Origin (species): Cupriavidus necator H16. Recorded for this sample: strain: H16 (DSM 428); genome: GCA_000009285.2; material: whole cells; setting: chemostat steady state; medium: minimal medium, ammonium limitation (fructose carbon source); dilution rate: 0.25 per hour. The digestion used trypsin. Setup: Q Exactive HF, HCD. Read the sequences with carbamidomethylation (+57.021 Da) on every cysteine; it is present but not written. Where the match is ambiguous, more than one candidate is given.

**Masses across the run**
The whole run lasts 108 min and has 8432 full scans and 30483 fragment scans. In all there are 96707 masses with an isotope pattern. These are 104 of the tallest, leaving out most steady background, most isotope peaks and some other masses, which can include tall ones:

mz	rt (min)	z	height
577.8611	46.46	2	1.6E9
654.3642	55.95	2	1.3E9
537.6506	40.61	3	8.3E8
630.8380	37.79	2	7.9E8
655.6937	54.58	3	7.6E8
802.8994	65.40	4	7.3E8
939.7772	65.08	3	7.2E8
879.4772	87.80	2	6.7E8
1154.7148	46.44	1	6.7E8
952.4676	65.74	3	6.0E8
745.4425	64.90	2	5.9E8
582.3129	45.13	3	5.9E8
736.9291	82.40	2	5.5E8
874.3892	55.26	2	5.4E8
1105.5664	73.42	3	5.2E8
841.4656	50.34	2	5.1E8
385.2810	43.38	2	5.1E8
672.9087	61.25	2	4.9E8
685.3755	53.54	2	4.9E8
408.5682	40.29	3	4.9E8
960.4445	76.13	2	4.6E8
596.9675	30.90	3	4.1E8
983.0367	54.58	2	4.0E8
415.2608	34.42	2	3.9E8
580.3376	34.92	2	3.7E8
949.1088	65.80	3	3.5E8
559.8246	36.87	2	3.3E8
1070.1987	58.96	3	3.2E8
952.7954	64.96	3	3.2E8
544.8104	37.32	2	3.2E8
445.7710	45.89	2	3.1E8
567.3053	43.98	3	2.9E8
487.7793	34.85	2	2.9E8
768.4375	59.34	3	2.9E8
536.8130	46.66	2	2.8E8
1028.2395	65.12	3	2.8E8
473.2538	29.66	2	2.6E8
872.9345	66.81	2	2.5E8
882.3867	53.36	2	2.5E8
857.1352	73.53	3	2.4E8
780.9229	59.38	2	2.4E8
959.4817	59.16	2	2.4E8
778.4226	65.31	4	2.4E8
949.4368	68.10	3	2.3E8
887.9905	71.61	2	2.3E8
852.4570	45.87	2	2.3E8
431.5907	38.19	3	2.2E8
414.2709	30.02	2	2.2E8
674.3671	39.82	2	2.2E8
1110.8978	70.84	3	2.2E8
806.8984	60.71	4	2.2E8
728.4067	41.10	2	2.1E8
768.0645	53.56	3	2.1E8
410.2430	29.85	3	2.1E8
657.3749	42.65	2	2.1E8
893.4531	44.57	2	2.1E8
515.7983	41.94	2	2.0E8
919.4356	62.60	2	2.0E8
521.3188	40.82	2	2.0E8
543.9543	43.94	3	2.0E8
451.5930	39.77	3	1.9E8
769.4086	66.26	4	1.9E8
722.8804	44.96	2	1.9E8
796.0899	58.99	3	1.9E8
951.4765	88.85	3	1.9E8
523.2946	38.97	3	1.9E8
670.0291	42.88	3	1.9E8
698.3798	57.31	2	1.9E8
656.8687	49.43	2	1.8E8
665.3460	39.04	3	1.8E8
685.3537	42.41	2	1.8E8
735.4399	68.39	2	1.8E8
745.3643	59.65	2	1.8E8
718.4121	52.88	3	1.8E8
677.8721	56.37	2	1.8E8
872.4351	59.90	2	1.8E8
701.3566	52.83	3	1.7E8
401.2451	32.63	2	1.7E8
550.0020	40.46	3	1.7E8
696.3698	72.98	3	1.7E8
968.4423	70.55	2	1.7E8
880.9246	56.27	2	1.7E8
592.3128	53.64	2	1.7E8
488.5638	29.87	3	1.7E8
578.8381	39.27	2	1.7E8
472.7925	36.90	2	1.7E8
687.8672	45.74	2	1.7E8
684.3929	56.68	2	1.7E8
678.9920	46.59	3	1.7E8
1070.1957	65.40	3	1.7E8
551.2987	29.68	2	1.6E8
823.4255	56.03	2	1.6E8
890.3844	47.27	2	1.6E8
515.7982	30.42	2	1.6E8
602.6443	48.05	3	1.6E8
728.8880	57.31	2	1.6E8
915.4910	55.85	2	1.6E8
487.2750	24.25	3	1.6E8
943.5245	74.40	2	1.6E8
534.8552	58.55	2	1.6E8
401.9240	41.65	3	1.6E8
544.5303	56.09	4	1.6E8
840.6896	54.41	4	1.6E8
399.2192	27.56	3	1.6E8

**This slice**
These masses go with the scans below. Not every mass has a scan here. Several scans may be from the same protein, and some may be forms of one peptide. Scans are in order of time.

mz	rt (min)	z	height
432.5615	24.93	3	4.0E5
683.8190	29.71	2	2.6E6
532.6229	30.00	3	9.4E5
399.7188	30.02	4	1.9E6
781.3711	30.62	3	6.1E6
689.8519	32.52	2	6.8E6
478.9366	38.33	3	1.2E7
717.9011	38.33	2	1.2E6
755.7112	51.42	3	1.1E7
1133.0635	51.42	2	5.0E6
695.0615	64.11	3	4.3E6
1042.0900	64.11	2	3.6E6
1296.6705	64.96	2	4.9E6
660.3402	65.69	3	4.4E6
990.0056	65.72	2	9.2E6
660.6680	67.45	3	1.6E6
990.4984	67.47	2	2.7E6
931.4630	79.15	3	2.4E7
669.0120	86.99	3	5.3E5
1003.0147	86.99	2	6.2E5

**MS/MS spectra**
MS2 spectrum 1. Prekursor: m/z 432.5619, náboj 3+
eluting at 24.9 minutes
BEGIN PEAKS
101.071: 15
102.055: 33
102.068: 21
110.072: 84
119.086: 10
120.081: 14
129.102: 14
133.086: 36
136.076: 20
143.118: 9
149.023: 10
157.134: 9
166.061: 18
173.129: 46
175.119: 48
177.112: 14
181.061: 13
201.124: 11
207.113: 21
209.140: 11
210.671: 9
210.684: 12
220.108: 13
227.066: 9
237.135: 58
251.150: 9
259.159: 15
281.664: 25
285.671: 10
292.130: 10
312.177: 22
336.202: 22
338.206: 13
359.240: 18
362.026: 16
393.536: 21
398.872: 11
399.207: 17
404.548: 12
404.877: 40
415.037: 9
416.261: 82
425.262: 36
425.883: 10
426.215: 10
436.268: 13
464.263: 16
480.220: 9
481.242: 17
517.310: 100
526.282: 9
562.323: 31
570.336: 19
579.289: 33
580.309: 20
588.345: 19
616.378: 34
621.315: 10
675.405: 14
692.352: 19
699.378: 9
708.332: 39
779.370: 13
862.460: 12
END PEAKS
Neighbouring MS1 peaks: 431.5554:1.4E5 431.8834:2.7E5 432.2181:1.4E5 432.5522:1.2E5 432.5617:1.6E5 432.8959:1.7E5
Putative peptide: VHVGADEATGLRA 99%
Annotated peaks:
  359.240 y3
  416.261 y4
  517.310 y5
  259.159 y5 2+
  588.345 y6
  237.135 b2
  336.202 b3
  464.263 b5
  579.289 b6
  708.332 b7
  779.370 b8
  570.336 y6-H2O
  285.671 y6-H2O 2+
  699.378 y7-H2O
  209.140 a2
  436.268 a5
  102.055 imm E
  110.072 imm H

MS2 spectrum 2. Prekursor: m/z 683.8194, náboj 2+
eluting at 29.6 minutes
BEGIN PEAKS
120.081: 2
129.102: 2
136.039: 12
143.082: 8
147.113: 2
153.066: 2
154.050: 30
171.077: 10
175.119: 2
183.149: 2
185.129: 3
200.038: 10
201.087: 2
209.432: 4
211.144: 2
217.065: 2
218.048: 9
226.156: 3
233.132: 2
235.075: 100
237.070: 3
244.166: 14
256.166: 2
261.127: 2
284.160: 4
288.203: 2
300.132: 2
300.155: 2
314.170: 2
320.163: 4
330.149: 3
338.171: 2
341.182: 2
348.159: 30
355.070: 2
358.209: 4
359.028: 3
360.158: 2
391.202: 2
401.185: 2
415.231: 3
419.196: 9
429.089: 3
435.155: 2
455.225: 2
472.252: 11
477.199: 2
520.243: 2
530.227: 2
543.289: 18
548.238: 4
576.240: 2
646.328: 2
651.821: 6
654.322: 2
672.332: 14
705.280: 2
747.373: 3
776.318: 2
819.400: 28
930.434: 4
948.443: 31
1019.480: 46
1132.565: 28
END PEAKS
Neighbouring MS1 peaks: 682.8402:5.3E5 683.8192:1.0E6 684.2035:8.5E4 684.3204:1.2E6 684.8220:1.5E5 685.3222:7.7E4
Putative peptide: SM[Oxidation]IAEFEAGGNPK 99%
Annotated peaks:
  147.113 y1
  244.166 y2
  358.209 y3
  415.231 y4
  472.252 y5
  543.289 y6
  672.332 y7
  819.400 y8
  948.443 y9
  1019.480 y10
  1132.565 y11
  235.075 b2
  348.159 b3
  419.196 b4
  548.238 b5
  129.102 y1-H2O
  226.156 y2-H2O
  341.182 y3-NH3
  455.225 y5-NH3
  654.322 y7-H2O
  930.434 y9-H2O
  171.077 b2-CH4SO
  217.065 b2-H2O
  284.160 b3-CH4SO
  330.149 b3-H2O
  401.185 b4-H2O
  530.227 b5-H2O
  320.163 a3
  391.202 a4
  520.243 a5
  651.821 prec-CH4SO 2+
  185.129 IA internal
  201.087 AE internal
  233.132 M[Oxidation]I-CO internal
  261.127 M[Oxidation]I internal
  300.132 AGGN internal
  314.170 IAE internal
  477.199 AEFE internal
  120.081 imm F

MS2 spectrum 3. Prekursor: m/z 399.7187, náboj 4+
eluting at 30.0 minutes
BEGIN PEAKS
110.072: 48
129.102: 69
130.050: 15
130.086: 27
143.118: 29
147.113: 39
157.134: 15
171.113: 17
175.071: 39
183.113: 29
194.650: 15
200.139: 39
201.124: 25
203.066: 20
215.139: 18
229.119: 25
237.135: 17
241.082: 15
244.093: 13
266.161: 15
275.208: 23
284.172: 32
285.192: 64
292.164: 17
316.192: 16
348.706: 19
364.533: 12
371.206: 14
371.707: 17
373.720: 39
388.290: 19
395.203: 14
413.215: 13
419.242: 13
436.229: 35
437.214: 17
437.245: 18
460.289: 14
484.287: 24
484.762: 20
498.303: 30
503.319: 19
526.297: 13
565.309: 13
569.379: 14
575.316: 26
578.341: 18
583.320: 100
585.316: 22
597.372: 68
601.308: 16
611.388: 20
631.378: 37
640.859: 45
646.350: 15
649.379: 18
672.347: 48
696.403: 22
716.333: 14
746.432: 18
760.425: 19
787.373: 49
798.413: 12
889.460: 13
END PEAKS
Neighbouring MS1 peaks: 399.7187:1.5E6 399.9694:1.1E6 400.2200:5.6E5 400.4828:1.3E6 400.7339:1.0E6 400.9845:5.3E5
Putative peptide: LDSPRPYALGLEHK 99%
Annotated peaks:
  147.113 y1
  284.172 y2
  413.215 y3
  526.297 y4
  583.320 y5
  292.164 y5 2+
  696.403 y6
  348.706 y6 2+
  640.859 y11 2+
  229.119 b2
  129.102 y1-H2O
  130.086 y1-NH3
  266.161 y2-H2O
  395.203 y3-H2O
  565.309 y5-H2O
  201.124 a2
  437.214 GLEH internal
  585.316 PRPYA internal
  110.072 imm H

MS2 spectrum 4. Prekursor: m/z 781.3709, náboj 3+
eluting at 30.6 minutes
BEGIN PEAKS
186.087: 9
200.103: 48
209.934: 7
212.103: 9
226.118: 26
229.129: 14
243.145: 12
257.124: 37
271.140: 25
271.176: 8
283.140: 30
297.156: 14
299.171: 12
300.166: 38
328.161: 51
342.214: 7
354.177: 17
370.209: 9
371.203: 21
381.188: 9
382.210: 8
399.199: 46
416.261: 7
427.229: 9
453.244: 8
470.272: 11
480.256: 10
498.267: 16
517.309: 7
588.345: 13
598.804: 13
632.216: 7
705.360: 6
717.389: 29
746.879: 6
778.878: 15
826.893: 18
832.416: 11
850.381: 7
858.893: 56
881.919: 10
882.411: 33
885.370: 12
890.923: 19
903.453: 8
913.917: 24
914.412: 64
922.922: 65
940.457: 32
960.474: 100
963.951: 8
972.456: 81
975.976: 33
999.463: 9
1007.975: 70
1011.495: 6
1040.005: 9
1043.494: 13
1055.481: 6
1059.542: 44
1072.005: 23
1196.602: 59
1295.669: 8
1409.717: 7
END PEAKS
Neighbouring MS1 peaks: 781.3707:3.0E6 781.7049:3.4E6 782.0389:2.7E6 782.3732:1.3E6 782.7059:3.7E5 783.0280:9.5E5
Relative to scan 1, the neutral mass is about 1046.43 Da heavier. Recurring here: that scan's y4, y5 and y6.
Putative peptide: GAAGAAVQCM[Oxidation]NVHVGADEATGLRA 99%
Annotated peaks:
  416.261 y4
  517.309 y5
  588.345 y6
  717.389 y7
  832.416 y8
  903.453 y9
  960.474 y10
  1059.542 y11
  1196.602 y12
  598.804 y12 2+
  1295.669 y13
  1409.717 y14
  705.360 y14 2+
  778.878 y15 2+
  858.893 y16 2+
  922.922 y17 2+
  972.456 y18 2+
  1007.975 y19 2+
  1043.494 y20 2+
  1072.005 y21 2+
  200.103 b3
  257.124 b4
  328.161 b5
  399.199 b6
  498.267 b7
  229.129 y2-NH3
  342.214 y3-NH3
  746.879 y15-CH4SO 2+
  826.893 y16-CH4SO 2+
  850.381 y16-NH3 2+
  890.923 y17-CH4SO 2+
  913.917 y17-H2O 2+
  914.412 y17-NH3 2+
  940.457 y18-CH4SO 2+
  963.951 y18-NH3 2+
  975.976 y19-CH4SO 2+
  999.463 y19-NH3 2+
  1011.495 y20-CH4SO 2+
  1040.005 y21-CH4SO 2+
  381.188 b6-H2O
  480.256 b7-H2O
  300.166 a5
  371.203 a6
  470.272 a7
  271.140 AAGA internal
  299.171 AVQ internal
  370.209 AAVQ internal

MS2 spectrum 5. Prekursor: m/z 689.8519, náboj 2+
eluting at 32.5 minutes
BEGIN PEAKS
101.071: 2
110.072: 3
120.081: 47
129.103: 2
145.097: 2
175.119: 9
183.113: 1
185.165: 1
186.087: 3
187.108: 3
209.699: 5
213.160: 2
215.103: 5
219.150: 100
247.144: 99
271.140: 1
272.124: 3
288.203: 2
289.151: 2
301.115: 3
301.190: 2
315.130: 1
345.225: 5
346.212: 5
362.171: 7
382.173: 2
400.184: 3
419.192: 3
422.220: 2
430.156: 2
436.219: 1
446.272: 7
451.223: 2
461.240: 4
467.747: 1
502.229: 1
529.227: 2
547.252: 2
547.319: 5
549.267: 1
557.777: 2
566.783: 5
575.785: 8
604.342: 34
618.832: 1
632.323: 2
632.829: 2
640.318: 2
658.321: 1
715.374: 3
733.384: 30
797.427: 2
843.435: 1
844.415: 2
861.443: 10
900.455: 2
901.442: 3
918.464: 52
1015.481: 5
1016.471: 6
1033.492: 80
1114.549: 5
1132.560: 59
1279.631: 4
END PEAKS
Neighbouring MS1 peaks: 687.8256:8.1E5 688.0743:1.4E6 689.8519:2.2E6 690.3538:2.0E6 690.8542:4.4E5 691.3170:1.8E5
Putative peptide: VFVDGQEGTTGLR 99%
Annotated peaks:
  175.119 y1
  288.203 y2
  345.225 y3
  446.272 y4
  547.319 y5
  604.342 y6
  733.384 y7
  861.443 y8
  918.464 y9
  1033.492 y10
  1132.560 y11
  566.783 y11 2+
  1279.631 y12
  640.318 y12 2+
  247.144 b2
  346.212 b3
  461.240 b4
  715.374 y7-H2O
  843.435 y8-H2O
  844.415 y8-NH3
  422.220 y8-H2O 2+
  900.455 y9-H2O
  901.442 y9-NH3
  451.223 y9-NH3 2+
  1015.481 y10-H2O
  1114.549 y11-H2O
  557.777 y11-H2O 2+
  1016.471 b10-H2O
  219.150 a2
  186.087 GQ internal
  187.108 VD-CO internal
  215.103 VD internal
  272.124 VDG internal
  301.115 DGQ internal
  315.130 GQE internal
  362.171 FVD internal
  400.184 VDGQ internal
  419.192 FVDG internal
  430.156 DGQE internal
  101.071 imm Q
  120.081 imm F

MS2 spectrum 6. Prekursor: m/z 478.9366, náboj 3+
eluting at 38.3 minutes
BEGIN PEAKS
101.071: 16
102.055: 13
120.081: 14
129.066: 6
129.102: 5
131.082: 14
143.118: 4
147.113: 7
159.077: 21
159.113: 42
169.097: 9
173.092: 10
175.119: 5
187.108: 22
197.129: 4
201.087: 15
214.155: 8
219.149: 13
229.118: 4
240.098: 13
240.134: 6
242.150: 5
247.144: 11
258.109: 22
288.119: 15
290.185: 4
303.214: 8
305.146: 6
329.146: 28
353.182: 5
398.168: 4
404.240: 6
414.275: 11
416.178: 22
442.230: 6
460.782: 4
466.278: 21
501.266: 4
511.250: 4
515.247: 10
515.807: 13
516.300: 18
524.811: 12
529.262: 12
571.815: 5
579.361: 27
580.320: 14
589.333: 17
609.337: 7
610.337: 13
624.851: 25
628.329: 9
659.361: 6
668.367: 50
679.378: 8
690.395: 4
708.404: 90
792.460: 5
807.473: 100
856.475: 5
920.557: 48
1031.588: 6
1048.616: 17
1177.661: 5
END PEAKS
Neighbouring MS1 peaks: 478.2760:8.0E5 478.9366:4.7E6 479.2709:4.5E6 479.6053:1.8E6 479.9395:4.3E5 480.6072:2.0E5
Putative peptide: VSAEQIVEIYRK 99%
Annotated peaks:
  147.113 y1
  303.214 y2
  466.278 y3
  579.361 y4
  290.185 y4 2+
  708.404 y5
  807.473 y6
  404.240 y6 2+
  920.557 y7
  460.782 y7 2+
  1048.616 y8
  524.811 y8 2+
  1177.661 y9
  589.333 y9 2+
  624.851 y10 2+
  668.367 y11 2+
  187.108 b2
  515.247 b5
  628.329 b6
  129.102 y1-H2O
  690.395 y5-H2O
  1031.588 y8-NH3
  515.807 y8-H2O 2+
  516.300 y8-NH3 2+
  659.361 y11-H2O 2+
  169.097 b2-H2O
  240.134 b3-H2O
  159.113 a2
  131.082 SA-CO internal
  159.077 SA internal
  173.092 AE-CO internal
  201.087 AE internal
  214.155 QI-CO internal
  229.118 VE internal
  240.098 EQ-H2O internal
  242.150 QI internal
  258.109 EQ internal
  288.119 SAE internal
  329.146 AEQ internal
  416.178 SAEQ internal
  442.230 AEQI internal
  101.071 imm Q
  102.055 imm E

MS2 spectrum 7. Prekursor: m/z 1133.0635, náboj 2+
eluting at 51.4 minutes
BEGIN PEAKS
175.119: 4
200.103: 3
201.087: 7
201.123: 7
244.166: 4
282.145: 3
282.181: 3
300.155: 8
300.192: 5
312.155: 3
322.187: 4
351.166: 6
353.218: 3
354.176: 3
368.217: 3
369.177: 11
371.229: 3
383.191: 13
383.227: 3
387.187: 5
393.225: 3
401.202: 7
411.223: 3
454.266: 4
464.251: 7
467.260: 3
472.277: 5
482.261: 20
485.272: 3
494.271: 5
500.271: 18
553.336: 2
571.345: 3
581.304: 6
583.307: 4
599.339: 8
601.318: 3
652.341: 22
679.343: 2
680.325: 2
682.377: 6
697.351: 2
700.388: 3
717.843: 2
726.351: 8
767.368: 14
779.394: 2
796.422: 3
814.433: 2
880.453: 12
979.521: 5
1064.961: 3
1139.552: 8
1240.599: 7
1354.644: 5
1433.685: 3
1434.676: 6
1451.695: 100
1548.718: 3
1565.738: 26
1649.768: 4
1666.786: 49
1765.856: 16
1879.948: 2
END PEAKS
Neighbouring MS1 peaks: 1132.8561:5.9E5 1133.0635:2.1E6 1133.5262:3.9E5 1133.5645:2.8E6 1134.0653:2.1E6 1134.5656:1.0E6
Putative peptide: EAVSLVTNPNTCVIDASTAFR 99%
Annotated peaks:
  175.119 y1
  322.187 y2
  393.225 y3
  494.271 y4
  581.304 y5
  652.341 y6
  767.368 y7
  880.453 y8
  979.521 y9
  1139.552 y10
  1240.599 y11
  1354.644 y12
  1451.695 y13
  726.351 y13 2+
  1565.738 y14
  1666.786 y15
  1765.856 y16
  201.087 b2
  300.155 b3
  387.187 b4
  500.271 b5
  599.339 b6
  700.388 b7
  814.433 b8
  1433.685 y13-H2O
  1434.676 y13-NH3
  717.843 y13-NH3 2+
  1548.718 y14-NH3
  1649.768 y15-NH3
  282.145 b3-H2O
  369.177 b4-H2O
  482.261 b5-H2O
  682.377 b7-H2O
  796.422 b8-H2O
  472.277 a5
  571.345 a6
  201.123 SL internal
  282.181 VSL-H2O internal
  300.192 VSL internal
  371.229 AVSL internal

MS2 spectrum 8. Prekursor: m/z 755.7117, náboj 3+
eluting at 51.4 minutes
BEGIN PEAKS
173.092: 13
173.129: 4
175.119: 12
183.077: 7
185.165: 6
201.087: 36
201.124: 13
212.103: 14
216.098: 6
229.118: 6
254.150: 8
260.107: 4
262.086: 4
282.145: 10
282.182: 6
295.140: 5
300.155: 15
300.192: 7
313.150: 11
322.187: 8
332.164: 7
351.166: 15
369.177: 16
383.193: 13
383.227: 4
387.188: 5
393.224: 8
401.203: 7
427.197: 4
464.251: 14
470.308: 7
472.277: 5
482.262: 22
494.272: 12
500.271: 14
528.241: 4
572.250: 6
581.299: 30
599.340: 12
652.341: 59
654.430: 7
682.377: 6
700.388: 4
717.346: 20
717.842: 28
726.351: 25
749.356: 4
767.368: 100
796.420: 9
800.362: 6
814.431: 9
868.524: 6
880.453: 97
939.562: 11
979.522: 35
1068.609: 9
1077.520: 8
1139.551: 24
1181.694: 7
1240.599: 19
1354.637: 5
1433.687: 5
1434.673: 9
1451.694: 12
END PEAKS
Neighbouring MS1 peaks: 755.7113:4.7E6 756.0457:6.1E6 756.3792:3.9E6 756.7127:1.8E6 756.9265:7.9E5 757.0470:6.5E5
The same neutral mass as scan 7, at another charge and at about the same time. Recurring here: that scan's y7, y8, y9, y10, y11, y12, y13 and y13 2+.
Putative peptide: EAVSLVTNPNTCVIDASTAFR 99%
Annotated peaks:
  175.119 y1
  322.187 y2
  393.224 y3
  494.272 y4
  581.299 y5
  652.341 y6
  767.368 y7
  880.453 y8
  979.522 y9
  1139.551 y10
  1240.599 y11
  1354.637 y12
  1451.694 y13
  726.351 y13 2+
  201.087 b2
  300.155 b3
  387.188 b4
  500.271 b5
  599.340 b6
  700.388 b7
  814.431 b8
  749.356 y7-H2O
  1433.687 y13-H2O
  1434.673 y13-NH3
  717.346 y13-H2O 2+
  717.842 y13-NH3 2+
  183.077 b2-H2O
  282.145 b3-H2O
  369.177 b4-H2O
  482.262 b5-H2O
  682.377 b7-H2O
  796.420 b8-H2O
  173.092 a2
  472.277 a5
  173.129 SL-CO internal
  201.124 SL internal
  212.103 NP internal
  216.098 TN internal
  229.118 ID internal
  260.107 CV internal
  262.086 TC internal
  282.182 VSL-H2O internal
  295.140 TNP-H2O internal
  300.192 VSL internal
  313.150 TNP internal
  427.197 TNPN internal
  572.250 PNTCV internal

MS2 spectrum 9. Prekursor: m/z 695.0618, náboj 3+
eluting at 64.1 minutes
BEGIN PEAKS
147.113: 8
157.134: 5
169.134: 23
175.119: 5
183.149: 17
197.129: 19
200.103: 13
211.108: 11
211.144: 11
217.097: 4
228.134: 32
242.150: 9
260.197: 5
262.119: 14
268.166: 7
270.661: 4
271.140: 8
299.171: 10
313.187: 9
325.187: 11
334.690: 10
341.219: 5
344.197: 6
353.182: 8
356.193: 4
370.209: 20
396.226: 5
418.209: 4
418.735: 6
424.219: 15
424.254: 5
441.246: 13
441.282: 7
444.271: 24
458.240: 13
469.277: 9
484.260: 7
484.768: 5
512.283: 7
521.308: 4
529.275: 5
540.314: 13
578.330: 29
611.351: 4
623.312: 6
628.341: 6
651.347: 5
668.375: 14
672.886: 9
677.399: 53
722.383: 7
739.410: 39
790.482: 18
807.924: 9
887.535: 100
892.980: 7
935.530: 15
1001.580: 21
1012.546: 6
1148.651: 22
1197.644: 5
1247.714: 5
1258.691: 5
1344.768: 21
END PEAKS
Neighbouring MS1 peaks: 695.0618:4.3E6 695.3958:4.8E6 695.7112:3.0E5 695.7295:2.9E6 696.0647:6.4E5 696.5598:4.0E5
Putative peptide: VQAGLAQAPVFNPIVGNFLK 99%
Annotated peaks:
  147.113 y1
  260.197 y2
  521.308 y4
  578.330 y5
  677.399 y6
  790.482 y7
  887.535 y8
  444.271 y8 2+
  1001.580 y9
  1148.651 y10
  1247.714 y11
  1344.768 y12
  672.886 y12 2+
  228.134 b2
  299.171 b3
  356.193 b4
  469.277 b5
  540.314 b6
  668.375 b7
  739.410 b8
  935.530 b10
  211.108 b2-NH3
  651.347 b7-NH3
  722.383 b8-NH3
  441.282 a5
  169.134 PV-CO internal
  183.149 PI-CO internal
  197.129 PV internal
  200.103 QA internal
  211.144 PI internal
  242.150 AGL internal
  262.119 FN internal
  268.166 APV internal
  271.140 AQA internal
  313.187 LAQ internal
  325.187 NPI internal
  344.197 PVF internal
  370.209 QAGL internal
  396.226 QAPV internal
  418.209 VGNF internal
  424.254 NPIV internal
  458.240 PVFN internal

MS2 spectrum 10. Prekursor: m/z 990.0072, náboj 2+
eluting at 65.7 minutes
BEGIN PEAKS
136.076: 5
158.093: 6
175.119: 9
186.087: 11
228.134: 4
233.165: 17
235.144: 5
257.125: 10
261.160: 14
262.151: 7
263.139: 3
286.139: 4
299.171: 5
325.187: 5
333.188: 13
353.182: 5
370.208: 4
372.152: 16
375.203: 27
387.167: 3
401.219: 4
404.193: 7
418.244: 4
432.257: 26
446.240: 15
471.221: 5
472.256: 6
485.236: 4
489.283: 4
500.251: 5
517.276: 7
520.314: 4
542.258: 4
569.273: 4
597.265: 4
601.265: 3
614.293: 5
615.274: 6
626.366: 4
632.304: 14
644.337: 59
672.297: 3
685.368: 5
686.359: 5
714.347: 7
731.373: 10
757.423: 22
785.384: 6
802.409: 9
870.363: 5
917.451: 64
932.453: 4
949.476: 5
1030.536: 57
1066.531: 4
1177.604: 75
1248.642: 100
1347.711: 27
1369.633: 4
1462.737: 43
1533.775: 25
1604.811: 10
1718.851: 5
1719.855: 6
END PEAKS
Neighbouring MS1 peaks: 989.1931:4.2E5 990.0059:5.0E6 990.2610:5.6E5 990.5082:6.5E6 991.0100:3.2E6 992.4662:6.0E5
Putative peptide: FLNAADVAFLCLPDVASR 99%
Annotated peaks:
  175.119 y1
  262.151 y2
  333.188 y3
  432.257 y4
  644.337 y6
  757.423 y7
  917.451 y8
  1030.536 y9
  1177.604 y10
  1248.642 y11
  1347.711 y12
  1462.737 y13
  1533.775 y14
  1604.811 y15
  1718.851 y16
  261.160 b2
  375.203 b3
  446.240 b4
  517.276 b5
  632.304 b6
  731.373 b7
  802.409 b8
  949.476 b9
  158.093 y1-NH3
  500.251 b5-NH3
  614.293 b6-H2O
  615.274 b6-NH3
  714.347 b7-NH3
  785.384 b8-NH3
  932.453 b9-NH3
  233.165 a2
  418.244 a4
  489.283 a5
  186.087 NA internal
  228.134 LN internal
  257.125 NAA internal
  286.139 ADV internal
  299.171 LNA internal
  370.208 LNAA internal
  372.152 NAAD internal
  1719.855 y16 M+1

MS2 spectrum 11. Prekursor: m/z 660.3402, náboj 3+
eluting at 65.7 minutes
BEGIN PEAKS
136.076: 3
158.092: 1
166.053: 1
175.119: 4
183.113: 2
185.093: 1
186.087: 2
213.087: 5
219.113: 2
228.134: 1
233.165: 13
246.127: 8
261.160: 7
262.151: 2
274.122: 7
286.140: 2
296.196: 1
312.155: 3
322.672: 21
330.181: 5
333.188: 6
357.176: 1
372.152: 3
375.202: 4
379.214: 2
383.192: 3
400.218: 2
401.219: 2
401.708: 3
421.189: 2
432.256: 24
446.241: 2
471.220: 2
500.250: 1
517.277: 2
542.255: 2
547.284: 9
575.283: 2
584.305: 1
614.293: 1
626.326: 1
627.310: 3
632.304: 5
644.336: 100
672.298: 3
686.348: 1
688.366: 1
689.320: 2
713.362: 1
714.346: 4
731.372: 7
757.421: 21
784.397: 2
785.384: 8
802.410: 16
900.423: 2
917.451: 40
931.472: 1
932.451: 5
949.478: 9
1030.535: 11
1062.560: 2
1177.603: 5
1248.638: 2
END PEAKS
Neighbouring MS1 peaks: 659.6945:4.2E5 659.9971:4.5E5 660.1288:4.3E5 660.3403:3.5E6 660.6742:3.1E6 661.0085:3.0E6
Same neutral mass as scan 10, at another charge and at about the same time. Shared peaks include that scan's y3, y4, y6, y7, y8, y9, y10 and y11.
Putative peptide: FLNAADVAFLCLPDVASR 99%
Annotated peaks:
  175.119 y1
  262.151 y2
  333.188 y3
  432.256 y4
  547.284 y5
  644.336 y6
  322.672 y6 2+
  757.421 y7
  379.214 y7 2+
  917.451 y8
  1030.535 y9
  1177.603 y10
  1248.638 y11
  261.160 b2
  375.202 b3
  446.241 b4
  517.277 b5
  632.304 b6
  731.372 b7
  802.410 b8
  949.478 b9
  1062.560 b10
  158.092 y1-NH3
  626.326 y6-H2O
  627.310 y6-NH3
  900.423 y8-NH3
  500.250 b5-NH3
  614.293 b6-H2O
  713.362 b7-H2O
  714.346 b7-NH3
  784.397 b8-H2O
  785.384 b8-NH3
  931.472 b9-H2O
  932.451 b9-NH3
  233.165 a2
  185.093 PD-CO internal
  186.087 NA internal
  213.087 PD internal
  219.113 AF internal
  228.134 LN internal
  246.127 LC-CO internal
  274.122 LC internal
  286.140 ADV internal
  312.155 PDV internal
  357.176 AADV internal
  372.152 NAAD internal
  383.192 PDVA internal
  421.189 FLC internal

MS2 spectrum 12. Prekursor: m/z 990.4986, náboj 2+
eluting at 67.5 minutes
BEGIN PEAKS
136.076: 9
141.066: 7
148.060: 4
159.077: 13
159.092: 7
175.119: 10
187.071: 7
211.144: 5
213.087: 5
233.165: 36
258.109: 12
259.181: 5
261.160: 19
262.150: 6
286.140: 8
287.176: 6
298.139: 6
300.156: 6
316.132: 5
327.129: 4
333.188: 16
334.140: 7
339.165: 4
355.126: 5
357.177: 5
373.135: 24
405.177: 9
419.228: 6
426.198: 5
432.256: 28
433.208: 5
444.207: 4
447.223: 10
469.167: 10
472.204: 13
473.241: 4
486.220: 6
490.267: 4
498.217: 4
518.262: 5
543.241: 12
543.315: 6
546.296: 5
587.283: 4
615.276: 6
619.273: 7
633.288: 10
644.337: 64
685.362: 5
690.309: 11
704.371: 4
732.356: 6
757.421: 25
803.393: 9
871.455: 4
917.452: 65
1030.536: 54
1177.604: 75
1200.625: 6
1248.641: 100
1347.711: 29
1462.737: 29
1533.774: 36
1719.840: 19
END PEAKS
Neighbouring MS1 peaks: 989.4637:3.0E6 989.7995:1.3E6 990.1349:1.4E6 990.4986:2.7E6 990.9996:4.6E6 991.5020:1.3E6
Compared with scan 10, the neutral mass is about 0.98 Da heavier. Shared peaks include scan 10's y7, y8, y9, y10, y11, y12, y13 and y14. Shifted by that mass: scan 10's b4 to 447.223, b5 to 518.262, b6 to 633.288, b7 to 732.356, b8 to 803.393.
Putative peptide: FLN[Deamidated]AADVAFLCLPDVASR 95%
Annotated peaks:
  175.119 y1
  262.150 y2
  333.188 y3
  432.256 y4
  644.337 y6
  757.421 y7
  917.452 y8
  1030.536 y9
  1177.604 y10
  1248.641 y11
  1347.711 y12
  1462.737 y13
  1533.774 y14
  1719.840 y16
  261.160 b2
  447.223 b4
  518.262 b5
  633.288 b6
  732.356 b7
  803.393 b8
  615.276 b6-H2O
  233.165 a2
  419.228 a4
  490.267 a5
  141.066 AS-H2O internal
  159.077 AS internal
  187.071 N[Deamidated]A internal
  211.144 LP internal
  213.087 PD internal
  258.109 N[Deamidated]AA internal
  286.140 ADV internal
  300.156 LN[Deamidated]A internal
  357.177 AADV internal
  373.135 N[Deamidated]AAD internal
  433.208 DVAF internal

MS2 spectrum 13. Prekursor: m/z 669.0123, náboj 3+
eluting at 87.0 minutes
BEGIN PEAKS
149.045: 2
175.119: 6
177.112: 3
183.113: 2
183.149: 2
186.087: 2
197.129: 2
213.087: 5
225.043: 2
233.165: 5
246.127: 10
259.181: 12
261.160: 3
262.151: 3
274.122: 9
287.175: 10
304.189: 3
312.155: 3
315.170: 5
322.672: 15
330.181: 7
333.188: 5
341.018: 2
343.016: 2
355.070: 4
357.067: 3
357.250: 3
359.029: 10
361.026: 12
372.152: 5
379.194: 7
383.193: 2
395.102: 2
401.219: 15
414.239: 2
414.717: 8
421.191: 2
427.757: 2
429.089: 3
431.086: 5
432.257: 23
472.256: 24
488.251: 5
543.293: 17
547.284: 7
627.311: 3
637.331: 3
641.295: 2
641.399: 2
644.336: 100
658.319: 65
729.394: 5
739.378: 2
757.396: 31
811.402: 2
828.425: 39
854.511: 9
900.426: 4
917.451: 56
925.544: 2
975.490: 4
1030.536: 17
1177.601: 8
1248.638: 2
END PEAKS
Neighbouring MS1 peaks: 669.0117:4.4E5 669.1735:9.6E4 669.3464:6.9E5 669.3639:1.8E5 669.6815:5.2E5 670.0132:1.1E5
Relative to scan 10, the neutral mass is about 26.02 Da heavier. Recurring here: that scan's y2, y3, y4, y6, y8, y9, y10 and y11. Shifted by that mass: scan 10's b2 to 287.175, b3 to 401.219, b4 to 472.256, b5 to 543.293, b6 to 658.319.
Putative peptide: [Delta:H(2)C(2)]-FLNAADVAFLCLPDVASR 85%
Annotated peaks:
  175.119 y1
  262.151 y2
  333.188 y3
  432.257 y4
  547.284 y5
  644.336 y6
  322.672 y6 2+
  917.451 y8
  1030.536 y9
  1177.601 y10
  1248.638 y11
  287.175 b2
  401.219 b3
  472.256 b4
  543.293 b5
  658.319 b6
  828.425 b8
  975.490 b9
  627.311 y6-NH3
  900.426 y8-NH3
  641.295 b6-NH3
  739.378 b7-H2O
  811.402 b8-NH3
  259.181 a2
  186.087 NA internal
  213.087 PD internal
  233.165 FL-CO internal
  246.127 LC-CO internal
  261.160 FL internal
  274.122 LC internal
  312.155 PDV internal
  372.152 NAAD internal
  383.193 PDVA internal
  421.191 FLC internal

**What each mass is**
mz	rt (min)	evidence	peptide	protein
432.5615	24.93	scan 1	VHVGADEATGLRA	argC1
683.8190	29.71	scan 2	SM[Oxidation]IAEFEAGGNPK	argC1
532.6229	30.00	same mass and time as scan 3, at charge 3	LDSPRPYALGLEHK	argC1
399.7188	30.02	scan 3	LDSPRPYALGLEHK	argC1
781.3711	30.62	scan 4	GAAGAAVQCM[Oxidation]NVHVGADEATGLRA	argC1
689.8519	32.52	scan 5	VFVDGQEGTTGLR	argC1
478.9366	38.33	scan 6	VSAEQIVEIYRK	argC1
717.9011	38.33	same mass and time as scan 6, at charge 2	VSAEQIVEIYRK	argC1
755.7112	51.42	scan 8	EAVSLVTNPNTCVIDASTAFR	argC1
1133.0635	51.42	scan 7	EAVSLVTNPNTCVIDASTAFR	argC1
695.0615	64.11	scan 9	VQAGLAQAPVFNPIVGNFLK	argC1
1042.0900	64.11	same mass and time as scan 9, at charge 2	VQAGLAQAPVFNPIVGNFLK	argC1
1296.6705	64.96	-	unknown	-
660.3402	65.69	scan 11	FLNAADVAFLCLPDVASR	argC1
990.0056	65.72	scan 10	FLNAADVAFLCLPDVASR	argC1
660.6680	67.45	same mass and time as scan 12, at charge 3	FLN[Deamidated]AADVAFLCLPDVASR	argC1
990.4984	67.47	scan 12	FLN[Deamidated]AADVAFLCLPDVASR	argC1
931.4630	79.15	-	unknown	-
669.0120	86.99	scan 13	[Delta:H(2)C(2)]-FLNAADVAFLCLPDVASR	argC1
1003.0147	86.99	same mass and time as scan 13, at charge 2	[Delta:H(2)C(2)]-FLNAADVAFLCLPDVASR	argC1

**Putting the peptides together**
- Scans 1, 2, 3, 4, 5, 6, 7, 8, 9, 10, 11, 12 and 13: 9 peptides of N-acetyl-gamma-glutamyl-phosphate reductase (argC1, Q0KF49). These scans cover residues 5-17, 47-85, 154-180, 187-206, 223-234 and 292-315 of its 315 residues.